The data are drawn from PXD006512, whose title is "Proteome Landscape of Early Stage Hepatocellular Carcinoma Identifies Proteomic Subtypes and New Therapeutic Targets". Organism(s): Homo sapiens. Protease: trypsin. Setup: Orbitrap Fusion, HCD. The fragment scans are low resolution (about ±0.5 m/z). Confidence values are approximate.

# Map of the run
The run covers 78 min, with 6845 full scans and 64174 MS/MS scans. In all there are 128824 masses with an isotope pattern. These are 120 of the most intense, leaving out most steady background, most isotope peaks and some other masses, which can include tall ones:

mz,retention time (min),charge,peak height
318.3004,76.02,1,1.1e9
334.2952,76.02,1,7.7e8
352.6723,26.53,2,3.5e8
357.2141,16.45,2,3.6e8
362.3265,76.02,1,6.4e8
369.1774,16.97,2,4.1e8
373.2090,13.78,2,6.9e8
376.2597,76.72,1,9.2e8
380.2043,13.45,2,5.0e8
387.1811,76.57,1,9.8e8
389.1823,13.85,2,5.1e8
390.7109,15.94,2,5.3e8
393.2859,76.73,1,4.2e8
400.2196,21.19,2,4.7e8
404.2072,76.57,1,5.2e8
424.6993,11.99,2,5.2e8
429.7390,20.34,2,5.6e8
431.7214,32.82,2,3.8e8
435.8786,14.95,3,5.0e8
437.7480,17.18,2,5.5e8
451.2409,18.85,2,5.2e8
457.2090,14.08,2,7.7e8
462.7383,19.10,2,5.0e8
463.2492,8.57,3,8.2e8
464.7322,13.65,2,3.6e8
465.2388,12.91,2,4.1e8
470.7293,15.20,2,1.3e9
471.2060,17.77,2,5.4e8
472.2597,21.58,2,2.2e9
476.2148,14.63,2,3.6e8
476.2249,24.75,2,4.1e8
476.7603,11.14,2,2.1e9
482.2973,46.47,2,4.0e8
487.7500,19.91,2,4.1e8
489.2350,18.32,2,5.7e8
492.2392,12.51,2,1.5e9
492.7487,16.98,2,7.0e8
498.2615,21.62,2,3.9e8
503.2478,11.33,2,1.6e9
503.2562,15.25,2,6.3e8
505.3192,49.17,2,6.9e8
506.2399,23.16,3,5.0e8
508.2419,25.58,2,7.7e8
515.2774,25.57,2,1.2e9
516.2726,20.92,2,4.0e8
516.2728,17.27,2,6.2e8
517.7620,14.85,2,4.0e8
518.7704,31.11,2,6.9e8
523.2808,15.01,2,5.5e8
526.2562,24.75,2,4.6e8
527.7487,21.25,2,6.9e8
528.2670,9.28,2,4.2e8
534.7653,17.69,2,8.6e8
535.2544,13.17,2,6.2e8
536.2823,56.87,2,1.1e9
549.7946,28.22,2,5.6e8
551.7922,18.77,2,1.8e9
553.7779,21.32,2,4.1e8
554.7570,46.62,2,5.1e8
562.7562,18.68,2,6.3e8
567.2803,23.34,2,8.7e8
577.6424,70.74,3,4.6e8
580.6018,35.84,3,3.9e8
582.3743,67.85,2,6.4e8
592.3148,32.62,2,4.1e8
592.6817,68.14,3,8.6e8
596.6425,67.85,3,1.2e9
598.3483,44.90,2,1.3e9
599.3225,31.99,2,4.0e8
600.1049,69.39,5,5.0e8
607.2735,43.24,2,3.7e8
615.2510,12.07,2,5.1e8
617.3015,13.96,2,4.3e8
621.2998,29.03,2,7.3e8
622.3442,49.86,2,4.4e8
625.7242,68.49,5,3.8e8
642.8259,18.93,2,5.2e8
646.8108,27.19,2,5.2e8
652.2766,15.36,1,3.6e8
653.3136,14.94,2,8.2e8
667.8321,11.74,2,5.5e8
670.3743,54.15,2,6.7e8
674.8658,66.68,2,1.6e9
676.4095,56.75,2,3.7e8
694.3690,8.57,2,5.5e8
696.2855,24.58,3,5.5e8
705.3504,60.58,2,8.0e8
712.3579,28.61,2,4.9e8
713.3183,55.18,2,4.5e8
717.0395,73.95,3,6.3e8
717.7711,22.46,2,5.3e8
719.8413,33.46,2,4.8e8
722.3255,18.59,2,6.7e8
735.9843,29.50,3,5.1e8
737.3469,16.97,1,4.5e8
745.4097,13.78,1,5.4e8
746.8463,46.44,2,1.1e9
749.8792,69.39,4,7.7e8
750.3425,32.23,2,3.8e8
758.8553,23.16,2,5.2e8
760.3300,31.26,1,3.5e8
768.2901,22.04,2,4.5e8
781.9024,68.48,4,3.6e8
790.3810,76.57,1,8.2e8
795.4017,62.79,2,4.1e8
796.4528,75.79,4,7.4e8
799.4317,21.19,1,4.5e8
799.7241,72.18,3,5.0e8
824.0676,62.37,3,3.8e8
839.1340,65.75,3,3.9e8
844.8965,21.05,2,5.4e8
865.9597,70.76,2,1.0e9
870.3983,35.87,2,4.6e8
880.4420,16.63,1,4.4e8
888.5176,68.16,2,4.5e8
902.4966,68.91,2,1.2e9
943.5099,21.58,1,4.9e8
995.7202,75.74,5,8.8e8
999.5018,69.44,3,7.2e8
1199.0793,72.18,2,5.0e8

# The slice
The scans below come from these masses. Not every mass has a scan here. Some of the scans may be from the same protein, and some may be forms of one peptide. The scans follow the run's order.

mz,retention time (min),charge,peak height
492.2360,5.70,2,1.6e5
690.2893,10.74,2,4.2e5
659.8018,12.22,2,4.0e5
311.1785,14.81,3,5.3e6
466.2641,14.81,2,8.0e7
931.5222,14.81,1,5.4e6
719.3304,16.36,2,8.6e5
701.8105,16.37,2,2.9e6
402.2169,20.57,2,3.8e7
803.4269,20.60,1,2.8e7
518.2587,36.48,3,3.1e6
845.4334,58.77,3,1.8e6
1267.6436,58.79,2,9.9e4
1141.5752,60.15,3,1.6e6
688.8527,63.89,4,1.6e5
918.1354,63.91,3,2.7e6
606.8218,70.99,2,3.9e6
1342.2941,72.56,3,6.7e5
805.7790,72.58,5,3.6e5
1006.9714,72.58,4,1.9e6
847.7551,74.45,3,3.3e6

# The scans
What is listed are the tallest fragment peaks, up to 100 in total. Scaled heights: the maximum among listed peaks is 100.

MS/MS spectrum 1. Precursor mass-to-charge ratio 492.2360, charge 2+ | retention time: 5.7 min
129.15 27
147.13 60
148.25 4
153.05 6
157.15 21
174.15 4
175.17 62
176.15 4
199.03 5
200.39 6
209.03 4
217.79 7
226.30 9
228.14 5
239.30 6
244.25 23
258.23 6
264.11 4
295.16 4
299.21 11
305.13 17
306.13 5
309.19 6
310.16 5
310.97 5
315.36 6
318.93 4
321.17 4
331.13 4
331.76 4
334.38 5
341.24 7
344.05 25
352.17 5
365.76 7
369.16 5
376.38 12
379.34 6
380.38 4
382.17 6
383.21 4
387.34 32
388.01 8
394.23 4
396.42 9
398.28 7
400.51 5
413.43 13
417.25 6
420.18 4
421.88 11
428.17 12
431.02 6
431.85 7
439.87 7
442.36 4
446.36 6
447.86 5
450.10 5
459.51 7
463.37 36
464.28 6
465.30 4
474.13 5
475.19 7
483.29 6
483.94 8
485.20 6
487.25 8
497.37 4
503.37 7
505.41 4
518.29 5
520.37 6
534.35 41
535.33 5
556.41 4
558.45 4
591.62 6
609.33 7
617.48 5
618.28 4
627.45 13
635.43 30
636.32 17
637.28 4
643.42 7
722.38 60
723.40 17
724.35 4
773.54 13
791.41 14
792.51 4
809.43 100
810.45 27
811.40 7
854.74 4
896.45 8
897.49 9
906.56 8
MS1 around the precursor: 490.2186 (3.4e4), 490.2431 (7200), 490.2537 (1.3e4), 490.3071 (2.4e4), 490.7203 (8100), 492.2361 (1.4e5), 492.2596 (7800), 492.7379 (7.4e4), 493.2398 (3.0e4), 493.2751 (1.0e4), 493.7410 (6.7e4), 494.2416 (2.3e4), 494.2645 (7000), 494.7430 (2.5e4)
Potential peptides:
1) SSSSTASASAK: very high, 99%
Peak assignments: 129.15 y(1)-H2O, 147.13 y(1) or a(2), 157.15 b(2)-H2O, 175.17 b(2), 244.25 b(3)-H2O, 305.13 y(3), 321.17 a(4), 331.13 b(4)-H2O, 376.38 y(4), 396.42 y(9)-H2O(2+), 463.37 y(5), 464.28 y(5) isotope, 534.35 y(6), 535.33 y(6) isotope, 635.43 y(7), 722.38 y(8), 723.40 y(8) isotope, 791.41 y(9)-H2O, 809.43 y(9), 810.45 y(9) isotope, 896.45 y(10)

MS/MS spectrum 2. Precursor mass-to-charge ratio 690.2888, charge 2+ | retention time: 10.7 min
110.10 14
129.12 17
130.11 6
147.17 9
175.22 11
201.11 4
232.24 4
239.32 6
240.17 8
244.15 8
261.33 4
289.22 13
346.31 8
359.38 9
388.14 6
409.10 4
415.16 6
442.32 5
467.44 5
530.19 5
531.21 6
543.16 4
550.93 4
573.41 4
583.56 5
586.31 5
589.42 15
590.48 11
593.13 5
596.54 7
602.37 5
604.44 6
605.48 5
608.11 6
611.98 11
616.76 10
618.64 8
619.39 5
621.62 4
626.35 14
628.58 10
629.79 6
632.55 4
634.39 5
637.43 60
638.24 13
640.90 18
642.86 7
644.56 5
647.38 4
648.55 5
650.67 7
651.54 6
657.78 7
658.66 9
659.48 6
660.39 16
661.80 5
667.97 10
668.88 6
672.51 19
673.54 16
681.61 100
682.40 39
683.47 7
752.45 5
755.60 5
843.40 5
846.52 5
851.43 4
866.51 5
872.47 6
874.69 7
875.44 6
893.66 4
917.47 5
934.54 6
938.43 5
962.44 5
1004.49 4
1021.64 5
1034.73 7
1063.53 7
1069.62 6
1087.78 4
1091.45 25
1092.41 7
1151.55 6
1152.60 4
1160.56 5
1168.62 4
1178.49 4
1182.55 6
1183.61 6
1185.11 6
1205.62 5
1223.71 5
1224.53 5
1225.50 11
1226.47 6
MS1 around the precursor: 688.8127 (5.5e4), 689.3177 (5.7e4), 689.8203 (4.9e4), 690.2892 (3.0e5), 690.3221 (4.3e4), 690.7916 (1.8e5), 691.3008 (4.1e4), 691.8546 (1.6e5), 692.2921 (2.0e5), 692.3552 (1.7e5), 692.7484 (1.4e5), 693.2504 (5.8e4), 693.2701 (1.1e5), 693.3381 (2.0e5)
Potential peptides:
1) HGESTWNQENR + a sodium ion in place of a proton (+21.982 Da) (site open): high, 90%
Peak assignments: 175.22 y(1), 289.22 y(2), 346.31 b(3), 415.16 b(4)-H2O, 660.39 y(5), 681.61 precursor-H2O(2+), 846.52 y(6), 962.44 b(8), 1063.53 a(9), 1091.45 b(9), 1092.41 b(9) isotope, 1168.62 y(9)-NH3, 1205.62 b(10), 1225.50 y(10)-NH3, 1226.47 y(10)-NH3 isotope

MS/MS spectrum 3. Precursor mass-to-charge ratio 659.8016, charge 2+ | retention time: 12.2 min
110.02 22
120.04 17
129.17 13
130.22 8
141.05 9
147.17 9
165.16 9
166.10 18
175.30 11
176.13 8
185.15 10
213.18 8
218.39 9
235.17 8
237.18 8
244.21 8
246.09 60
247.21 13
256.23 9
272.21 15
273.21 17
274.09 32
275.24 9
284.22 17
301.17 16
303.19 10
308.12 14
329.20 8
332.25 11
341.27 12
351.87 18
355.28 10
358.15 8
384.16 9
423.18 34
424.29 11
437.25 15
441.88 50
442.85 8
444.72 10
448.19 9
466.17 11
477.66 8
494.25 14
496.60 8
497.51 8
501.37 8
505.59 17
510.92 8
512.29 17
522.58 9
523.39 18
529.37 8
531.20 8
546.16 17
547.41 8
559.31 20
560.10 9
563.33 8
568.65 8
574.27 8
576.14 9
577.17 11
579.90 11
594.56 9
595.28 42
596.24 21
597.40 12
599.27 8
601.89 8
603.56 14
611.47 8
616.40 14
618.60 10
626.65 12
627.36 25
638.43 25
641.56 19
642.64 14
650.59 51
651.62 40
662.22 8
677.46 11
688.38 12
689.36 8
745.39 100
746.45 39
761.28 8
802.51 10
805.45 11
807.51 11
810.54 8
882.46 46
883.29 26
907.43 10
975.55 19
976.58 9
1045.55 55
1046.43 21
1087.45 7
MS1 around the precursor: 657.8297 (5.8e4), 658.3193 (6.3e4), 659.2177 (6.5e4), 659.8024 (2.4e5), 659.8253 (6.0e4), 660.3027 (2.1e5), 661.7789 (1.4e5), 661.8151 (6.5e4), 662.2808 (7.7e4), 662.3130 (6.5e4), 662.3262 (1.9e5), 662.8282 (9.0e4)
Potential peptides:
1) C[+57.0215]LYHGEGAQQR: very high, 99%
Peak assignments: 110.02 imm H, 246.09 a(2), 256.23 b(2)-H2O, 274.09 b(2), 303.19 y(2), 437.25 b(3), 441.88 y(8)(2+), 523.39 y(9)(2+), 559.31 y(5), 574.27 b(4), 579.90 y(10)(2+), 650.59 precursor-H2O(2+), 688.38 y(6), 745.39 y(7), 746.45 y(7) isotope, 882.46 y(8), 883.29 y(8) isotope, 1045.55 y(9), 1046.43 y(9) isotope

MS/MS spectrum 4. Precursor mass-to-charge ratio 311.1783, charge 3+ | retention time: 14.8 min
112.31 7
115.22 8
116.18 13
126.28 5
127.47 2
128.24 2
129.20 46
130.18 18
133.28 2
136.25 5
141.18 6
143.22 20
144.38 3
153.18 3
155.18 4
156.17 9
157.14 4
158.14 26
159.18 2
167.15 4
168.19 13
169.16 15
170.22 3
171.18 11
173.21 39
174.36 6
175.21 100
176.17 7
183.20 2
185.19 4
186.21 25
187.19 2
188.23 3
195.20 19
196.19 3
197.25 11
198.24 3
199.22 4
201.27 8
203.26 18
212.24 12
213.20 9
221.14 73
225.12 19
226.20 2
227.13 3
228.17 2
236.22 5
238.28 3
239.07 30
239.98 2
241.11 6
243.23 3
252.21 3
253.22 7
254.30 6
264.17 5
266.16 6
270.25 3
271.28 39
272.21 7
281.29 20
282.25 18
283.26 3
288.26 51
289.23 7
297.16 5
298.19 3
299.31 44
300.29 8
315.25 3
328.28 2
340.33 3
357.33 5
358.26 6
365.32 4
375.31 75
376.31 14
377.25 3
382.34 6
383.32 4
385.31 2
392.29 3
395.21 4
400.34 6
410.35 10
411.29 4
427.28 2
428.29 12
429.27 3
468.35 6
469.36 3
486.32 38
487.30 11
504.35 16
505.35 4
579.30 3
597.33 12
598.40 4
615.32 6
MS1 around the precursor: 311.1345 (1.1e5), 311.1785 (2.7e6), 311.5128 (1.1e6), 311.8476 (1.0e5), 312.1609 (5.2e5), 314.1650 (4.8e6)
Potential peptides:
1) KGIEESLR: very high, 99%
Peak assignments: 158.14 y(1)-NH3 or a(2), 168.19 b(2)-H2O, 169.16 b(2)-NH3, 175.21 y(1), 186.21 b(2), 271.28 a(3), 281.29 b(3)-H2O, 288.26 y(2), 299.31 b(3), 375.31 y(3), 376.31 y(3) isotope, 410.35 b(4)-H2O, 428.29 b(4), 429.27 b(4) isotope, 504.35 y(4), 505.35 y(4) isotope

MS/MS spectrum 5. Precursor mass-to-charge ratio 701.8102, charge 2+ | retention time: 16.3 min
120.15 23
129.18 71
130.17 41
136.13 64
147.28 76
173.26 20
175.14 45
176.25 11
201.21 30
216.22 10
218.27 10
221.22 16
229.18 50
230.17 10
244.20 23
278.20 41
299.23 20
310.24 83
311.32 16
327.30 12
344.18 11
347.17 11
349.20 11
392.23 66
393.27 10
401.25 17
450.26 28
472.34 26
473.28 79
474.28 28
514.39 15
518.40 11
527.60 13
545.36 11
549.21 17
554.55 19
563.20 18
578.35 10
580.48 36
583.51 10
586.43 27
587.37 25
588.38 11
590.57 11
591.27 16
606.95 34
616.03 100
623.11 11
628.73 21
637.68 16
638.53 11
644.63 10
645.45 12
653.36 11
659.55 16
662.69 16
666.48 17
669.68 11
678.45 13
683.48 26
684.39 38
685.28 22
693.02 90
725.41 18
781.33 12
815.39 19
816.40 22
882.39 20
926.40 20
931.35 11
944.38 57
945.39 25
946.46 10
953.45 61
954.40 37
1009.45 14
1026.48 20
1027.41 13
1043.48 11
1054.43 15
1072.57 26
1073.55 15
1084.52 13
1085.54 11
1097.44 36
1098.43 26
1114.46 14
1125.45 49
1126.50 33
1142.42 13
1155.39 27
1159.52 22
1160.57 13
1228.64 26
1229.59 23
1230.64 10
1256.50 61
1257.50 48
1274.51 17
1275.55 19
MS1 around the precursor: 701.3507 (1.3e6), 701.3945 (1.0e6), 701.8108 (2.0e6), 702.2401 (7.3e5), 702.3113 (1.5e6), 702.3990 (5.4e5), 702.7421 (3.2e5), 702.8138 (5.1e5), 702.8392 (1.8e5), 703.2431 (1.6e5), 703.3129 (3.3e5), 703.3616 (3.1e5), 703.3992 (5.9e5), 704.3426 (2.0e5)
Potential peptides:
1) GDASKEDIDTAMK + a sodium ion in place of a proton (+21.982 Da) (site open): high, 90%
Peak assignments: 129.18 y(1)-H2O, 147.28 y(1), 244.20 b(3), 278.20 y(2), 349.20 y(3), 450.26 y(4), 580.48 y(10)(2+), 616.03 y(11)(2+), 693.02 precursor-H2O(2+), 815.39 y(7), 816.40 b(8), 926.40 y(8)-H2O, 944.38 y(8), 945.39 y(8) isotope, 953.45 b(9), 954.40 b(9) isotope, 1054.43 b(10), 1072.57 y(9), 1073.55 y(9) isotope, 1125.45 b(11), 1126.50 b(11) isotope, 1159.52 y(10), 1160.57 y(10) isotope, 1256.50 b(12), 1257.50 b(12) isotope

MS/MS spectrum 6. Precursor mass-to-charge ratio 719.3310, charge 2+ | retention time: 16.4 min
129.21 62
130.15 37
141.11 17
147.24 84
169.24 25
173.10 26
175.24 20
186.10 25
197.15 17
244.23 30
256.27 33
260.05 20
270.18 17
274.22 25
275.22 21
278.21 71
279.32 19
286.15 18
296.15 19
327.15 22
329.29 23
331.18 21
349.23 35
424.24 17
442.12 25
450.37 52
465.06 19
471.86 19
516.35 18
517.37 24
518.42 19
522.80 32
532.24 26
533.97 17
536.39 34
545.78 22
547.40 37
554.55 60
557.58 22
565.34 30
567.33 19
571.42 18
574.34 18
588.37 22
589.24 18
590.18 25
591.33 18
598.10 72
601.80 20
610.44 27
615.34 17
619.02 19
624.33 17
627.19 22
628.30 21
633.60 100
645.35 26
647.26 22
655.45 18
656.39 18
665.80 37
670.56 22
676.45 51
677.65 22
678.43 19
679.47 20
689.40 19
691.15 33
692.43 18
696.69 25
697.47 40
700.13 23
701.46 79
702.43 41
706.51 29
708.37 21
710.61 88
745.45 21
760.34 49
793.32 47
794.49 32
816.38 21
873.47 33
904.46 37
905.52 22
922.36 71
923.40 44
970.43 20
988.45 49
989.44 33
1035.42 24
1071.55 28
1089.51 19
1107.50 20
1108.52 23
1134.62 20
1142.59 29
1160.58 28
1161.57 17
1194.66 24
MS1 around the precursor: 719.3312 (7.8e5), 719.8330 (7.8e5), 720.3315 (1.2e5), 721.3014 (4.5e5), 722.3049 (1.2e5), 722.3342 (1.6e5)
Against scan 5, the neutral mass is about 35.04 Da heavier. Recurring here: scan 5's b(3), y(1), y(2), y(3) and y(4). Moved by the same mass: scan 5's b(9) to 988.45, b(10) to 1089.51, b(11) to 1160.58, y(9) to 1107.50, y(10) to 1194.66.
Potential peptides:
1) GDASK[+57.0215]EDIDTAMK: moderate, 75%
Peak assignments: 129.21 y(1)-H2O, 147.24 y(1), 173.10 b(2), 244.23 b(3), 278.21 y(2), 331.18 b(4), 349.23 y(3), 450.37 y(4), 516.35 b(5), 554.55 y(9)(2+), 565.34 y(5), 598.10 y(10)(2+), 633.60 y(11)(2+), 645.35 b(6), 678.43 y(6), 691.15 y(12)(2+), 710.61 precursor-H2O(2+), 760.34 b(7), 793.32 y(7), 873.47 b(8), 922.36 y(8), 923.40 y(8) isotope, 970.43 b(9)-H2O, 988.45 b(9), 989.44 b(9) isotope, 1071.55 b(10)-H2O, 1089.51 b(10), 1107.50 y(9), 1142.59 b(11)-H2O, 1160.58 b(11), 1161.57 b(11) isotope, 1194.66 y(10)

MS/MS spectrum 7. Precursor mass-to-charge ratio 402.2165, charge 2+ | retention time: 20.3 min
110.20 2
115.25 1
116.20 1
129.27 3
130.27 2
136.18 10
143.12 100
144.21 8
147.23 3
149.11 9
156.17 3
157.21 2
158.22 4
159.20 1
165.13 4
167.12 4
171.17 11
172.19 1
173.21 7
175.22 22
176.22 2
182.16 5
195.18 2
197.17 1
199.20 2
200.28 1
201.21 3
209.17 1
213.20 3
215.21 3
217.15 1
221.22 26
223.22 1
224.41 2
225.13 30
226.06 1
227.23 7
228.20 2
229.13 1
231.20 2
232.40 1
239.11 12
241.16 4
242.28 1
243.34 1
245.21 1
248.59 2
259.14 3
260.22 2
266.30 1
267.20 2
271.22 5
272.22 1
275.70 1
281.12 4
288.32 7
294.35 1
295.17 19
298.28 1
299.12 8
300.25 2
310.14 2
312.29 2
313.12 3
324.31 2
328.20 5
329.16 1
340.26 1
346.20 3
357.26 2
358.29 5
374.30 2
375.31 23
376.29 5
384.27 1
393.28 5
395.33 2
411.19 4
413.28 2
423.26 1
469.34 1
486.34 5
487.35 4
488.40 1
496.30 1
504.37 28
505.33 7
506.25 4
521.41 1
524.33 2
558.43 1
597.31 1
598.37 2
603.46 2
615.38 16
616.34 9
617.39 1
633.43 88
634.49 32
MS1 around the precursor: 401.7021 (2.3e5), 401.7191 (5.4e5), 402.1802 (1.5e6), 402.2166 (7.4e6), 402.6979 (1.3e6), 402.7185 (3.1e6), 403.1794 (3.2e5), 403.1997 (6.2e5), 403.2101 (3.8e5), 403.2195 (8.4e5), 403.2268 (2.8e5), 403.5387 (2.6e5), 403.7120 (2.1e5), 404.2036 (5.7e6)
Relative to scan 4, the neutral mass is about 128.09 Da lighter. Recurring here: that scan's y(1), y(2), y(3) and y(4). Moved by the same mass: scan 4's b(3) to 171.17 (b(2) here), b(4) to 300.25 (b(3) here).
Potential peptides:
1) GIEESLR: high, 90%
Peak assignments: 143.12 a(2), 158.22 y(1)-NH3, 171.17 b(2), 175.22 y(1), 271.22 y(2)-NH3, 288.32 y(2), 300.25 b(3), 357.26 y(3)-H2O, 358.29 y(3)-NH3, 375.31 y(3), 376.29 y(3) isotope, 411.19 b(4)-H2O, 486.34 y(4)-H2O, 504.37 y(4), 505.33 y(4) isotope, 615.38 y(5)-H2O, 633.43 y(5), 634.49 y(5) isotope

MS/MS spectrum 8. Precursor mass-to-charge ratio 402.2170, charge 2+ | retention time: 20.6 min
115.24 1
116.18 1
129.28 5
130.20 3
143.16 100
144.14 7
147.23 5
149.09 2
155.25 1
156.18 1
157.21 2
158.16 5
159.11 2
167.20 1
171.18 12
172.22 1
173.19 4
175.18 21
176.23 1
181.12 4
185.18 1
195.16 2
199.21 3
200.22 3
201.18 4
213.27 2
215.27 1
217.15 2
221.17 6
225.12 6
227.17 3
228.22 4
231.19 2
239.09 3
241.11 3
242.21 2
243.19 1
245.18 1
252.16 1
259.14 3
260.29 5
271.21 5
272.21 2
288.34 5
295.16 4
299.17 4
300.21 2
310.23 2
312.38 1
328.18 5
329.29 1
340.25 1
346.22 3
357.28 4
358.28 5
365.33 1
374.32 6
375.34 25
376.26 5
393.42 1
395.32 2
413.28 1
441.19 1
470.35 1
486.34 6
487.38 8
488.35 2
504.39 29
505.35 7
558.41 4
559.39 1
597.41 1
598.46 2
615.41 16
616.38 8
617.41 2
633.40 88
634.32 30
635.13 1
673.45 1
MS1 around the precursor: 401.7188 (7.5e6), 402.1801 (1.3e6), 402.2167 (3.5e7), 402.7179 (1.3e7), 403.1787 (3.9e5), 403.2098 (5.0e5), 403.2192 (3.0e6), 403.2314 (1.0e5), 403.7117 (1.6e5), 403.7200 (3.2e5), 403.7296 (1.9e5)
Same precursor as scan 7 and at about the same time. Shared peaks include that scan's b(2), y(1), y(2), y(3), y(4) and y(5).
Potential peptides:
1) GIEESLR: high, 85%
2) LGEESIR: very low, 5%
Another sequence also explains some of the peaks.
Peak assignments for the first candidate: 143.16 a(2), 157.21 y(1)-H2O, 158.16 y(1)-NH3, 171.18 b(2), 175.18 y(1), 271.21 y(2)-NH3, 288.34 y(2), 357.28 y(3)-H2O, 358.28 y(3)-NH3, 375.34 y(3), 376.26 y(3) isotope, 486.34 y(4)-H2O, 504.39 y(4), 505.35 y(4) isotope, 615.41 y(5)-H2O, 633.40 y(5), 634.32 y(5) isotope

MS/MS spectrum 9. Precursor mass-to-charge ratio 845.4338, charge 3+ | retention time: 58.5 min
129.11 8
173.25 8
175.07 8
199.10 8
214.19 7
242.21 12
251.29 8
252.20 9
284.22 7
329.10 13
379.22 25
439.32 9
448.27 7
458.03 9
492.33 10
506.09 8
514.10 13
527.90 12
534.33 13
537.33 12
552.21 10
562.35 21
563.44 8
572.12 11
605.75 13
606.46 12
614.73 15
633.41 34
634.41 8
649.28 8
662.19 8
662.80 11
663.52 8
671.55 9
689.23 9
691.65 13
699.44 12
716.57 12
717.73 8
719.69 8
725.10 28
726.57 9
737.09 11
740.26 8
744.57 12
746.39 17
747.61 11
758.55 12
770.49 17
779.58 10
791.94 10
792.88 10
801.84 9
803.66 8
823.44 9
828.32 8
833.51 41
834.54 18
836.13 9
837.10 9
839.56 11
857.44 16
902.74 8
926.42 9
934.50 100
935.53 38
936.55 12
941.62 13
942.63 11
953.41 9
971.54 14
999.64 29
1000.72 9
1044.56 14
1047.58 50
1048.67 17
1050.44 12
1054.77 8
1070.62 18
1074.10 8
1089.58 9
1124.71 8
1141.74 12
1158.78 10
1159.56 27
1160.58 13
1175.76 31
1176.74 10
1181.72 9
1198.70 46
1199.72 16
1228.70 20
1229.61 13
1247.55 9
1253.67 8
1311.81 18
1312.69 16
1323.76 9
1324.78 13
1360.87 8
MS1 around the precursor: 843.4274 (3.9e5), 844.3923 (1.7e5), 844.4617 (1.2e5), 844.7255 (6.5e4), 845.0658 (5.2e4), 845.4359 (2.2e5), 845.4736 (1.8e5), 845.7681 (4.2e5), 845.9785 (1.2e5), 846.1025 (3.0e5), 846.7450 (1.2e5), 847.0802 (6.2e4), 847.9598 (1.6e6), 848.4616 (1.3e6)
Potential peptides:
1) AEHTIFASNTSSLQITSIANATTR: very high, 99%
Peak assignments: 173.25 a(2), 175.07 y(1), 439.32 b(4), 448.27 y(4), 534.33 b(5)-H2O, 562.35 y(5), 563.44 y(5) isotope, 633.41 y(6), 634.41 y(6) isotope, 699.44 b(6), 744.57 b(14)(2+), 746.39 y(7), 770.49 b(7), 833.51 y(8), 834.54 y(8) isotope, 857.44 b(8), 934.50 y(9), 935.53 y(9) isotope, 971.54 b(9), 1047.58 y(10), 1070.62 b(21)-H2O(2+), 1159.56 b(11), 1160.58 b(11) isotope, 1175.76 y(11), 1176.74 y(11) isotope

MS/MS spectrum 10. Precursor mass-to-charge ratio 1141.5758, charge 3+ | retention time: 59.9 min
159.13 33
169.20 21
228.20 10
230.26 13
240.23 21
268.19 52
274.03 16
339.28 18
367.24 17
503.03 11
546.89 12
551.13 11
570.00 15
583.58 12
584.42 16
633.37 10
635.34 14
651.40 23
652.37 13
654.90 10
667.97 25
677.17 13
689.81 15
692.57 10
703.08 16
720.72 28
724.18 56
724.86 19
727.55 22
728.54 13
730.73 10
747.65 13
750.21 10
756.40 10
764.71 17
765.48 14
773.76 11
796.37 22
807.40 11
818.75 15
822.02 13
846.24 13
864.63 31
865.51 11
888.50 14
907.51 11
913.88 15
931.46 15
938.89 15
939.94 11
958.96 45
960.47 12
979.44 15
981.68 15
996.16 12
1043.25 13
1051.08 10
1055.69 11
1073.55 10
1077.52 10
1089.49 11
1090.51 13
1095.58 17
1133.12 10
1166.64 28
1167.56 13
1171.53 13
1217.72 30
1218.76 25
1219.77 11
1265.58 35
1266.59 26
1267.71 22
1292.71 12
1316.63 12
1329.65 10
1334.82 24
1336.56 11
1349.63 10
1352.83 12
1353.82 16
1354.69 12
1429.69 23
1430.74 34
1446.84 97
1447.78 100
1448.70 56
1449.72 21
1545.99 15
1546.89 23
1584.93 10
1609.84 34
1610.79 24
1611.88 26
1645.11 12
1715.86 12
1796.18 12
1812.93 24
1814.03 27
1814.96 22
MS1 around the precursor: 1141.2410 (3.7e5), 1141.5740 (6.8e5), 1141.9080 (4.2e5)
Potential peptides: not identified

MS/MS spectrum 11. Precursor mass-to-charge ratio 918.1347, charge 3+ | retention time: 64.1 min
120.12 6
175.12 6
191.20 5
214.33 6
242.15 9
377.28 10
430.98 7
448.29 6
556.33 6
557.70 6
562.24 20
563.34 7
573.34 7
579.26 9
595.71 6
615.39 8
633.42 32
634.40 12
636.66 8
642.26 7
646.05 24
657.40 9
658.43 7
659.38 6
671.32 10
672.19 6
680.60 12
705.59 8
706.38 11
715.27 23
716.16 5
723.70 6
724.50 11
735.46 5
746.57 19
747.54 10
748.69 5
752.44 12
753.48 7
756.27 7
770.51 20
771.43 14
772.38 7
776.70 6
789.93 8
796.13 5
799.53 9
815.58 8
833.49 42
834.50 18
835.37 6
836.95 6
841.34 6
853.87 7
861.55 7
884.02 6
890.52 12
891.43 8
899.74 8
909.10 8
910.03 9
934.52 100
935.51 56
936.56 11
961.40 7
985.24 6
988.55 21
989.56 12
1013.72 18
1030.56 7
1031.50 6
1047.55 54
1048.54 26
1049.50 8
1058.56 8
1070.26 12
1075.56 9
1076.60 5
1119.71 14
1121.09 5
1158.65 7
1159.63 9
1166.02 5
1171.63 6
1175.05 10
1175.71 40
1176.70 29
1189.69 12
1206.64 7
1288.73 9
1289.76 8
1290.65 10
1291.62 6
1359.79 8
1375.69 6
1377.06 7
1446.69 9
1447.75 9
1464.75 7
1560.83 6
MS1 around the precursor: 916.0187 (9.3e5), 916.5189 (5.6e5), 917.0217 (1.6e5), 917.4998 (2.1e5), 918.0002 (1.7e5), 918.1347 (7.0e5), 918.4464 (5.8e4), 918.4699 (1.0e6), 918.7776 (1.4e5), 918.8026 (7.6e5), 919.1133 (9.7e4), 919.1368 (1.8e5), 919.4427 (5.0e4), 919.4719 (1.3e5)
Against scan 9, this peptide measures about 218.10 Da heavier. Recurring here: scan 9's y(4), y(5), y(6), y(7), y(8), y(9), y(10) and y(11). Shifted by that mass: scan 9's b(4) to 657.40 (b(6) here), b(7) to 988.55 (b(9) here), b(8) to 1075.56 (b(10) here), b(9) to 1189.69 (b(11) here).
Potential peptides:
1) FAAEHTIFASNTSSLQITSIANATTR: very high, 99%
Peak assignments: 175.12 y(1), 191.20 a(2), 377.28 y(3), 448.29 y(4), 556.33 b(5), 562.24 y(5), 563.34 y(5) isotope, 615.39 y(6)-H2O, 633.42 y(6), 634.40 y(6) isotope, 646.05 b(12)(2+), 657.40 b(6), 680.60 b(13)-H2O(2+), 746.57 y(7), 747.54 y(7) isotope, 752.44 b(7)-H2O, 753.48 b(7)-H2O isotope, 770.51 b(7), 815.58 y(8)-H2O, 833.49 y(8), 834.50 y(8) isotope, 934.52 y(9), 935.51 y(9) isotope, 988.55 b(9), 989.56 b(9) isotope, 1030.56 y(10)-NH3, 1047.55 y(10), 1075.56 b(10), 1076.60 b(10) isotope, 1171.63 b(11)-H2O, 1175.71 y(11), 1176.70 y(11) isotope, 1189.69 b(11), 1288.73 y(12), 1290.65 b(12), 1291.62 b(12) isotope, 1375.69 y(13), 1446.69 b(14)-H2O, 1447.75 b(14)-H2O isotope, 1464.75 b(14), 1560.83 b(15)-NH3

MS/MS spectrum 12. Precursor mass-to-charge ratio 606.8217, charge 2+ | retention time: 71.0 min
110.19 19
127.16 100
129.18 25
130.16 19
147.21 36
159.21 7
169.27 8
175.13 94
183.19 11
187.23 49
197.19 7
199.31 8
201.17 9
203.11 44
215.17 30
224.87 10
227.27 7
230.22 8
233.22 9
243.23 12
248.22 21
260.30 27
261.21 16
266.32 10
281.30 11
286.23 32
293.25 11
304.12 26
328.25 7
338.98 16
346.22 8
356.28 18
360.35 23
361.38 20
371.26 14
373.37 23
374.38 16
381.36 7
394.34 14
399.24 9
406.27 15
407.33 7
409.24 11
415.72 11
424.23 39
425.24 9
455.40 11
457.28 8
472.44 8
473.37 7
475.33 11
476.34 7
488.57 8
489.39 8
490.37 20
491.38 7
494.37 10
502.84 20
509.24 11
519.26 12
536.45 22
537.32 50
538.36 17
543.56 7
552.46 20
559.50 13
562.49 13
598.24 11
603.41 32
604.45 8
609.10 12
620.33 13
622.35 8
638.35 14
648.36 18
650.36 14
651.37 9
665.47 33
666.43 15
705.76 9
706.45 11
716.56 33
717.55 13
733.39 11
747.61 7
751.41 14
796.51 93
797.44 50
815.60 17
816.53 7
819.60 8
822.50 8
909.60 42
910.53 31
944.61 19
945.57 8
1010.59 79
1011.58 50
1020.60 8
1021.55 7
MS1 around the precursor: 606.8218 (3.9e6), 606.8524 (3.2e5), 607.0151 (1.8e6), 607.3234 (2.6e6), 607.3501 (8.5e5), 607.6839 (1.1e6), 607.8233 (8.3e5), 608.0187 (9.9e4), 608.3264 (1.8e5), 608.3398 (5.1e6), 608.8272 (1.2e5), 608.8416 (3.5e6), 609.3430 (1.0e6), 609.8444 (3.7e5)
Potential peptides:
1) AMTLMEYLIK: very high, 99%
Peak assignments: 129.18 y(1)-H2O, 147.21 y(1), 175.13 a(2), 203.11 b(2), 243.23 y(2)-NH3, 260.30 y(2), 286.23 b(3)-H2O, 304.12 b(3), 373.37 y(3), 399.24 b(4)-H2O, 455.40 y(7)(2+), 536.45 y(4), 665.47 y(5), 666.43 y(5) isotope, 796.51 y(6), 797.44 y(6) isotope, 822.50 b(7)-H2O, 909.60 y(7), 910.53 y(7) isotope, 1010.59 y(8), 1011.58 y(8) isotope

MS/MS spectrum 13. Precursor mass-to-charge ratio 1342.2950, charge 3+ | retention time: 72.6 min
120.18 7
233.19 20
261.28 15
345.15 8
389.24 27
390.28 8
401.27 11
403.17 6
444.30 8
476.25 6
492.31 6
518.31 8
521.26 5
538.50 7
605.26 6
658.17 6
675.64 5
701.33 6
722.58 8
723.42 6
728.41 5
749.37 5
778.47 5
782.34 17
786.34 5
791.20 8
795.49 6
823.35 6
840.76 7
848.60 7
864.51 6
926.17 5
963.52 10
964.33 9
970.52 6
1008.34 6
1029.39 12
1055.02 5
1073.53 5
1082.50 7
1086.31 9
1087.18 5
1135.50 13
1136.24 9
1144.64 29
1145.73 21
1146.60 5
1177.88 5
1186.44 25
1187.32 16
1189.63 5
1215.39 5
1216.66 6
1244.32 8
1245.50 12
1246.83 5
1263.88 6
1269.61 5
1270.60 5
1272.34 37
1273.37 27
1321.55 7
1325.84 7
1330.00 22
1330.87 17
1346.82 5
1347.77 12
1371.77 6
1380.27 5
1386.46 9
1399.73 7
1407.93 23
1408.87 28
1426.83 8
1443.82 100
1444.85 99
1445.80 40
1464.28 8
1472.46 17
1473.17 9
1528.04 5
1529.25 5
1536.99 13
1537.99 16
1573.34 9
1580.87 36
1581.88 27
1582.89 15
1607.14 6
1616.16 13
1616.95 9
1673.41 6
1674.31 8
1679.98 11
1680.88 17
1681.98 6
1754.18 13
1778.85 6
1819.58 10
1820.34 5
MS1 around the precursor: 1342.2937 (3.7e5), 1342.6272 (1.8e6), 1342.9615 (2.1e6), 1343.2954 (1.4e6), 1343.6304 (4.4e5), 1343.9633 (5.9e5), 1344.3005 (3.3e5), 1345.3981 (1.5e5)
Potential peptides:
1) FLQMC[+57.0215]DSAEEGVDGDTVNMFVVHPTTPAQYFHLLR: very high, 99%
Peak assignments: 233.19 a(2), 261.28 b(2), 389.24 b(3), 390.28 b(3) isotope, 401.27 y(3), 492.31 a(4), 521.26 y(4)-NH3, 538.50 y(4), 722.58 y(12)(2+), 795.49 b(6), 848.60 y(6), 963.52 y(16)(2+), 1029.39 y(17)(2+), 1082.50 b(9), 1086.31 y(18)(2+), 1135.50 y(19)(2+), 1144.64 y(9), 1145.73 y(9) isotope, 1186.44 y(20)(2+), 1272.34 y(22)(2+), 1330.00 y(23)(2+), 1346.82 y(11), 1407.93 y(25)(2+), 1426.83 y(12)-NH3, 1443.82 y(12), 1444.85 y(12) isotope, 1472.46 y(26)(2+), 1536.99 y(27)(2+), 1580.87 y(13), 1581.88 y(13) isotope, 1616.16 y(29)(2+), 1673.41 y(30)(2+), 1679.98 y(14), 1778.85 y(15)

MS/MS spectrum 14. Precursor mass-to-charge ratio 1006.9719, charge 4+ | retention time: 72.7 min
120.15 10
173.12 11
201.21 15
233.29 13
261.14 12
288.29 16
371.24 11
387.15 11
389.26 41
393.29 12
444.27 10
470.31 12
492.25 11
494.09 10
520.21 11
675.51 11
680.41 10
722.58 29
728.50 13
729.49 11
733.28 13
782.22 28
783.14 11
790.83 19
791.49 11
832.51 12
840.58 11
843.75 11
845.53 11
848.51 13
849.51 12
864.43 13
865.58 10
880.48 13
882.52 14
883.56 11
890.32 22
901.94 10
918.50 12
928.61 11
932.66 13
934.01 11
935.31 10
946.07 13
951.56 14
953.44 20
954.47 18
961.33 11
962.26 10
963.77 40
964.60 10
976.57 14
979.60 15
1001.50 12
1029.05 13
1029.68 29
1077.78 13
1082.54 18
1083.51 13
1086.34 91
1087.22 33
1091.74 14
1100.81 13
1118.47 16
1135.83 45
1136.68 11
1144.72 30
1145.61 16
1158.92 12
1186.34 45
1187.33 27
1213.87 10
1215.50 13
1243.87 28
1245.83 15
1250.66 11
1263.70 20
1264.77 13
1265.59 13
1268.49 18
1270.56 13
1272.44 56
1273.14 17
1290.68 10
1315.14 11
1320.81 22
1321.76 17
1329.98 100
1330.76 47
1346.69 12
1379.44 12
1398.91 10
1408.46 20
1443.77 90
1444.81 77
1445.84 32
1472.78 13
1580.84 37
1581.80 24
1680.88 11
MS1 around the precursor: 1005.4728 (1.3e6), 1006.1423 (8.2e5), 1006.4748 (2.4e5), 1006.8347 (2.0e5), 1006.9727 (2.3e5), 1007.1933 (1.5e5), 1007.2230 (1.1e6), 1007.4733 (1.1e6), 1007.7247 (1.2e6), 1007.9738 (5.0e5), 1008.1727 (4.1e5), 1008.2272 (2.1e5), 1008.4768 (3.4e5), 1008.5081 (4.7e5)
The same neutral mass as scan 13, in a different charge state and at about the same time. The peaks in common include scan 13's y(13), y(16)(2+), y(17)(2+), y(18)(2+), y(19)(2+), y(20)(2+), y(22)(2+) and y(23)(2+).
Potential peptides:
1) FLQMC[+57.0215]DSAEEGVDGDTVNMFVVHPTTPAQYFHLLR: very high, 99%
Peak assignments: 120.15 imm F, 201.21 y(3)(2+), 233.29 a(2), 261.14 b(2), 288.29 y(2), 371.24 b(3)-H2O, 389.26 b(3), 520.21 b(4), 680.41 b(5), 722.58 y(12)(2+), 840.58 y(14)(2+), 848.51 y(6), 882.52 b(7), 953.44 b(8), 963.77 y(16)(2+), 976.57 y(7), 1029.05 y(17)(2+), 1082.54 b(9), 1083.51 b(9) isotope, 1086.34 y(18)(2+), 1135.83 y(19)(2+), 1144.72 y(9), 1145.61 y(9) isotope, 1186.34 y(20)(2+), 1243.87 y(21)(2+), 1245.83 y(10), 1268.49 b(11), 1272.44 y(22)(2+), 1329.98 y(23)(2+), 1346.69 y(11), 1379.44 y(24)(2+), 1443.77 y(12), 1444.81 y(12) isotope, 1580.84 y(13), 1581.80 y(13) isotope

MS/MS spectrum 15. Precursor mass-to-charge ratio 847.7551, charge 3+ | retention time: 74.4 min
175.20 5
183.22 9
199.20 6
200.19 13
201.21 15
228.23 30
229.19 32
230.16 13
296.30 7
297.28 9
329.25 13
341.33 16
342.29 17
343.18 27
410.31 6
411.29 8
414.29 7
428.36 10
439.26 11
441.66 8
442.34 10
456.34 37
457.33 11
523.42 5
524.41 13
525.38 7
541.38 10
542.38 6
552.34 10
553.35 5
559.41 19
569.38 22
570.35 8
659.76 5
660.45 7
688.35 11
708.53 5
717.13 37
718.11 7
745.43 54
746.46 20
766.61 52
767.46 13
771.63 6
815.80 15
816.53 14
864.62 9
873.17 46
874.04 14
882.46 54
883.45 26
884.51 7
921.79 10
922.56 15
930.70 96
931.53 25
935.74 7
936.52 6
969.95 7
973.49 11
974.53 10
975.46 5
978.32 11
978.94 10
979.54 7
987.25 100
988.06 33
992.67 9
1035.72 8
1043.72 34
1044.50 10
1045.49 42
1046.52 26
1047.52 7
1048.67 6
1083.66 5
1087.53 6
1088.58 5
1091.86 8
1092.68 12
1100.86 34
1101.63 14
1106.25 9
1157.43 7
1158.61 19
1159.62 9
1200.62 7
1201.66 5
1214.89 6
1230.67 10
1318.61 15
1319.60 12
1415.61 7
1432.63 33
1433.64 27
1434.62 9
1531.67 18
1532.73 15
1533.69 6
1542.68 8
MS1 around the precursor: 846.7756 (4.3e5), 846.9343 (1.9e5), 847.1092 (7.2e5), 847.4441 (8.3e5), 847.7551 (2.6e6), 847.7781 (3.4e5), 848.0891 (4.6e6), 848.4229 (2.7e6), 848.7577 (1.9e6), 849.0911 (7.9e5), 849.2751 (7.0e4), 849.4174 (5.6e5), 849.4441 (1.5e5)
Against scan 3, this peptide measures about 1222.65 Da heavier. Recurring here: that scan's y(5), y(6), y(7), y(8), y(8)(2+), y(9) and y(9)(2+).
Potential peptides:
1) LDINLLDNVVNC[+57.0215]LYHGEGAQQR: very high, 99%
Peak assignments: 175.20 y(1), 201.21 a(2), 229.19 b(2), 342.29 b(3), 414.29 y(3)-NH3, 439.26 b(4)-NH3, 441.66 y(8)(2+), 456.34 b(4), 457.33 b(4) isotope, 523.42 y(9)(2+), 541.38 a(5) or y(5)-H2O, 552.34 b(5)-NH3, 559.41 y(5), 569.38 b(5), 570.35 b(5) isotope, 659.76 y(11)(2+), 688.35 y(6), 717.13 y(12)(2+), 745.43 y(7), 746.46 y(7) isotope, 766.61 y(13)(2+), 815.80 y(14)(2+), 873.17 y(15)(2+), 882.46 y(8), 883.45 y(8) isotope, 930.70 y(16)(2+), 987.25 y(17)(2+), 1043.72 y(18)(2+), 1045.49 y(9), 1046.52 y(9) isotope, 1092.68 b(10)-NH3, 1100.86 y(19)(2+), 1158.61 y(10), 1159.62 y(10) isotope, 1214.89 y(21)(2+), 1318.61 y(11), 1319.60 y(11) isotope, 1415.61 y(12)-NH3, 1432.63 y(12), 1433.64 y(12) isotope, 1531.67 y(13), 1532.73 y(13) isotope

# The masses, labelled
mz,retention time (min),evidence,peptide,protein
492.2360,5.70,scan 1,SSSSTASASAK,HADH
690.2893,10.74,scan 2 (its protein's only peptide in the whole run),HGESTWNQENR + a sodium ion in place of a proton (+21.982 Da) (site open),PGAM2 (rests on one peptide)
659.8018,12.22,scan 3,C[+57.0215]LYHGEGAQQR,XPO1
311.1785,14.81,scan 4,KGIEESLR,HADH
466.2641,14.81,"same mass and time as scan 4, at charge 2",KGIEESLR,HADH
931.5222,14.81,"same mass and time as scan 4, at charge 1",KGIEESLR,HADH
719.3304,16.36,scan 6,GDASK[+57.0215]EDIDTAMK (uncertain),"HADH, if the peptide is right"
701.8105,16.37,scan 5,GDASKEDIDTAMK with a sodium ion in place of a proton (+21.982 Da); the site is not settled,HADH
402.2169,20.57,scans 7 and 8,GIEESLR,HADH
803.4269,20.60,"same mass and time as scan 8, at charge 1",GIEESLR,HADH
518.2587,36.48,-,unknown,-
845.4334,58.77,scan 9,AEHTIFASNTSSLQITSIANATTR,HADH
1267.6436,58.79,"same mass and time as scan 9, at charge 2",AEHTIFASNTSSLQITSIANATTR,HADH
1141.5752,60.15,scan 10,unknown,-
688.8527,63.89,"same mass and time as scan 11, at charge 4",FAAEHTIFASNTSSLQITSIANATTR,HADH
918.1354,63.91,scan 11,FAAEHTIFASNTSSLQITSIANATTR,HADH
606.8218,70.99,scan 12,AMTLMEYLIK,EPN1
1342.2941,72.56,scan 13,FLQMC[+57.0215]DSAEEGVDGDTVNMFVVHPTTPAQYFHLLR,DHTKD1
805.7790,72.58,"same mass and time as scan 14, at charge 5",FLQMC[+57.0215]DSAEEGVDGDTVNMFVVHPTTPAQYFHLLR,DHTKD1
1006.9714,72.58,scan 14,FLQMC[+57.0215]DSAEEGVDGDTVNMFVVHPTTPAQYFHLLR,DHTKD1
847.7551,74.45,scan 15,LDINLLDNVVNC[+57.0215]LYHGEGAQQR,XPO1

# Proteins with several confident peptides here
- Scans 1, 4, 5, 7, 8, 9 and 11: 6 peptides of Hydroxyacyl-coenzyme A dehydrogenase, mitochondrial (HADH, Q16836). These scans cover residues 13-23, 68-75, 137-162 and 237-249 of its 314 residues. Scan 6 may belong here too.
- Scans 3 and 15: 2 peptides of Exportin-1 (XPO1, O14980). These scans cover residues 23-44 of its 1071 residues.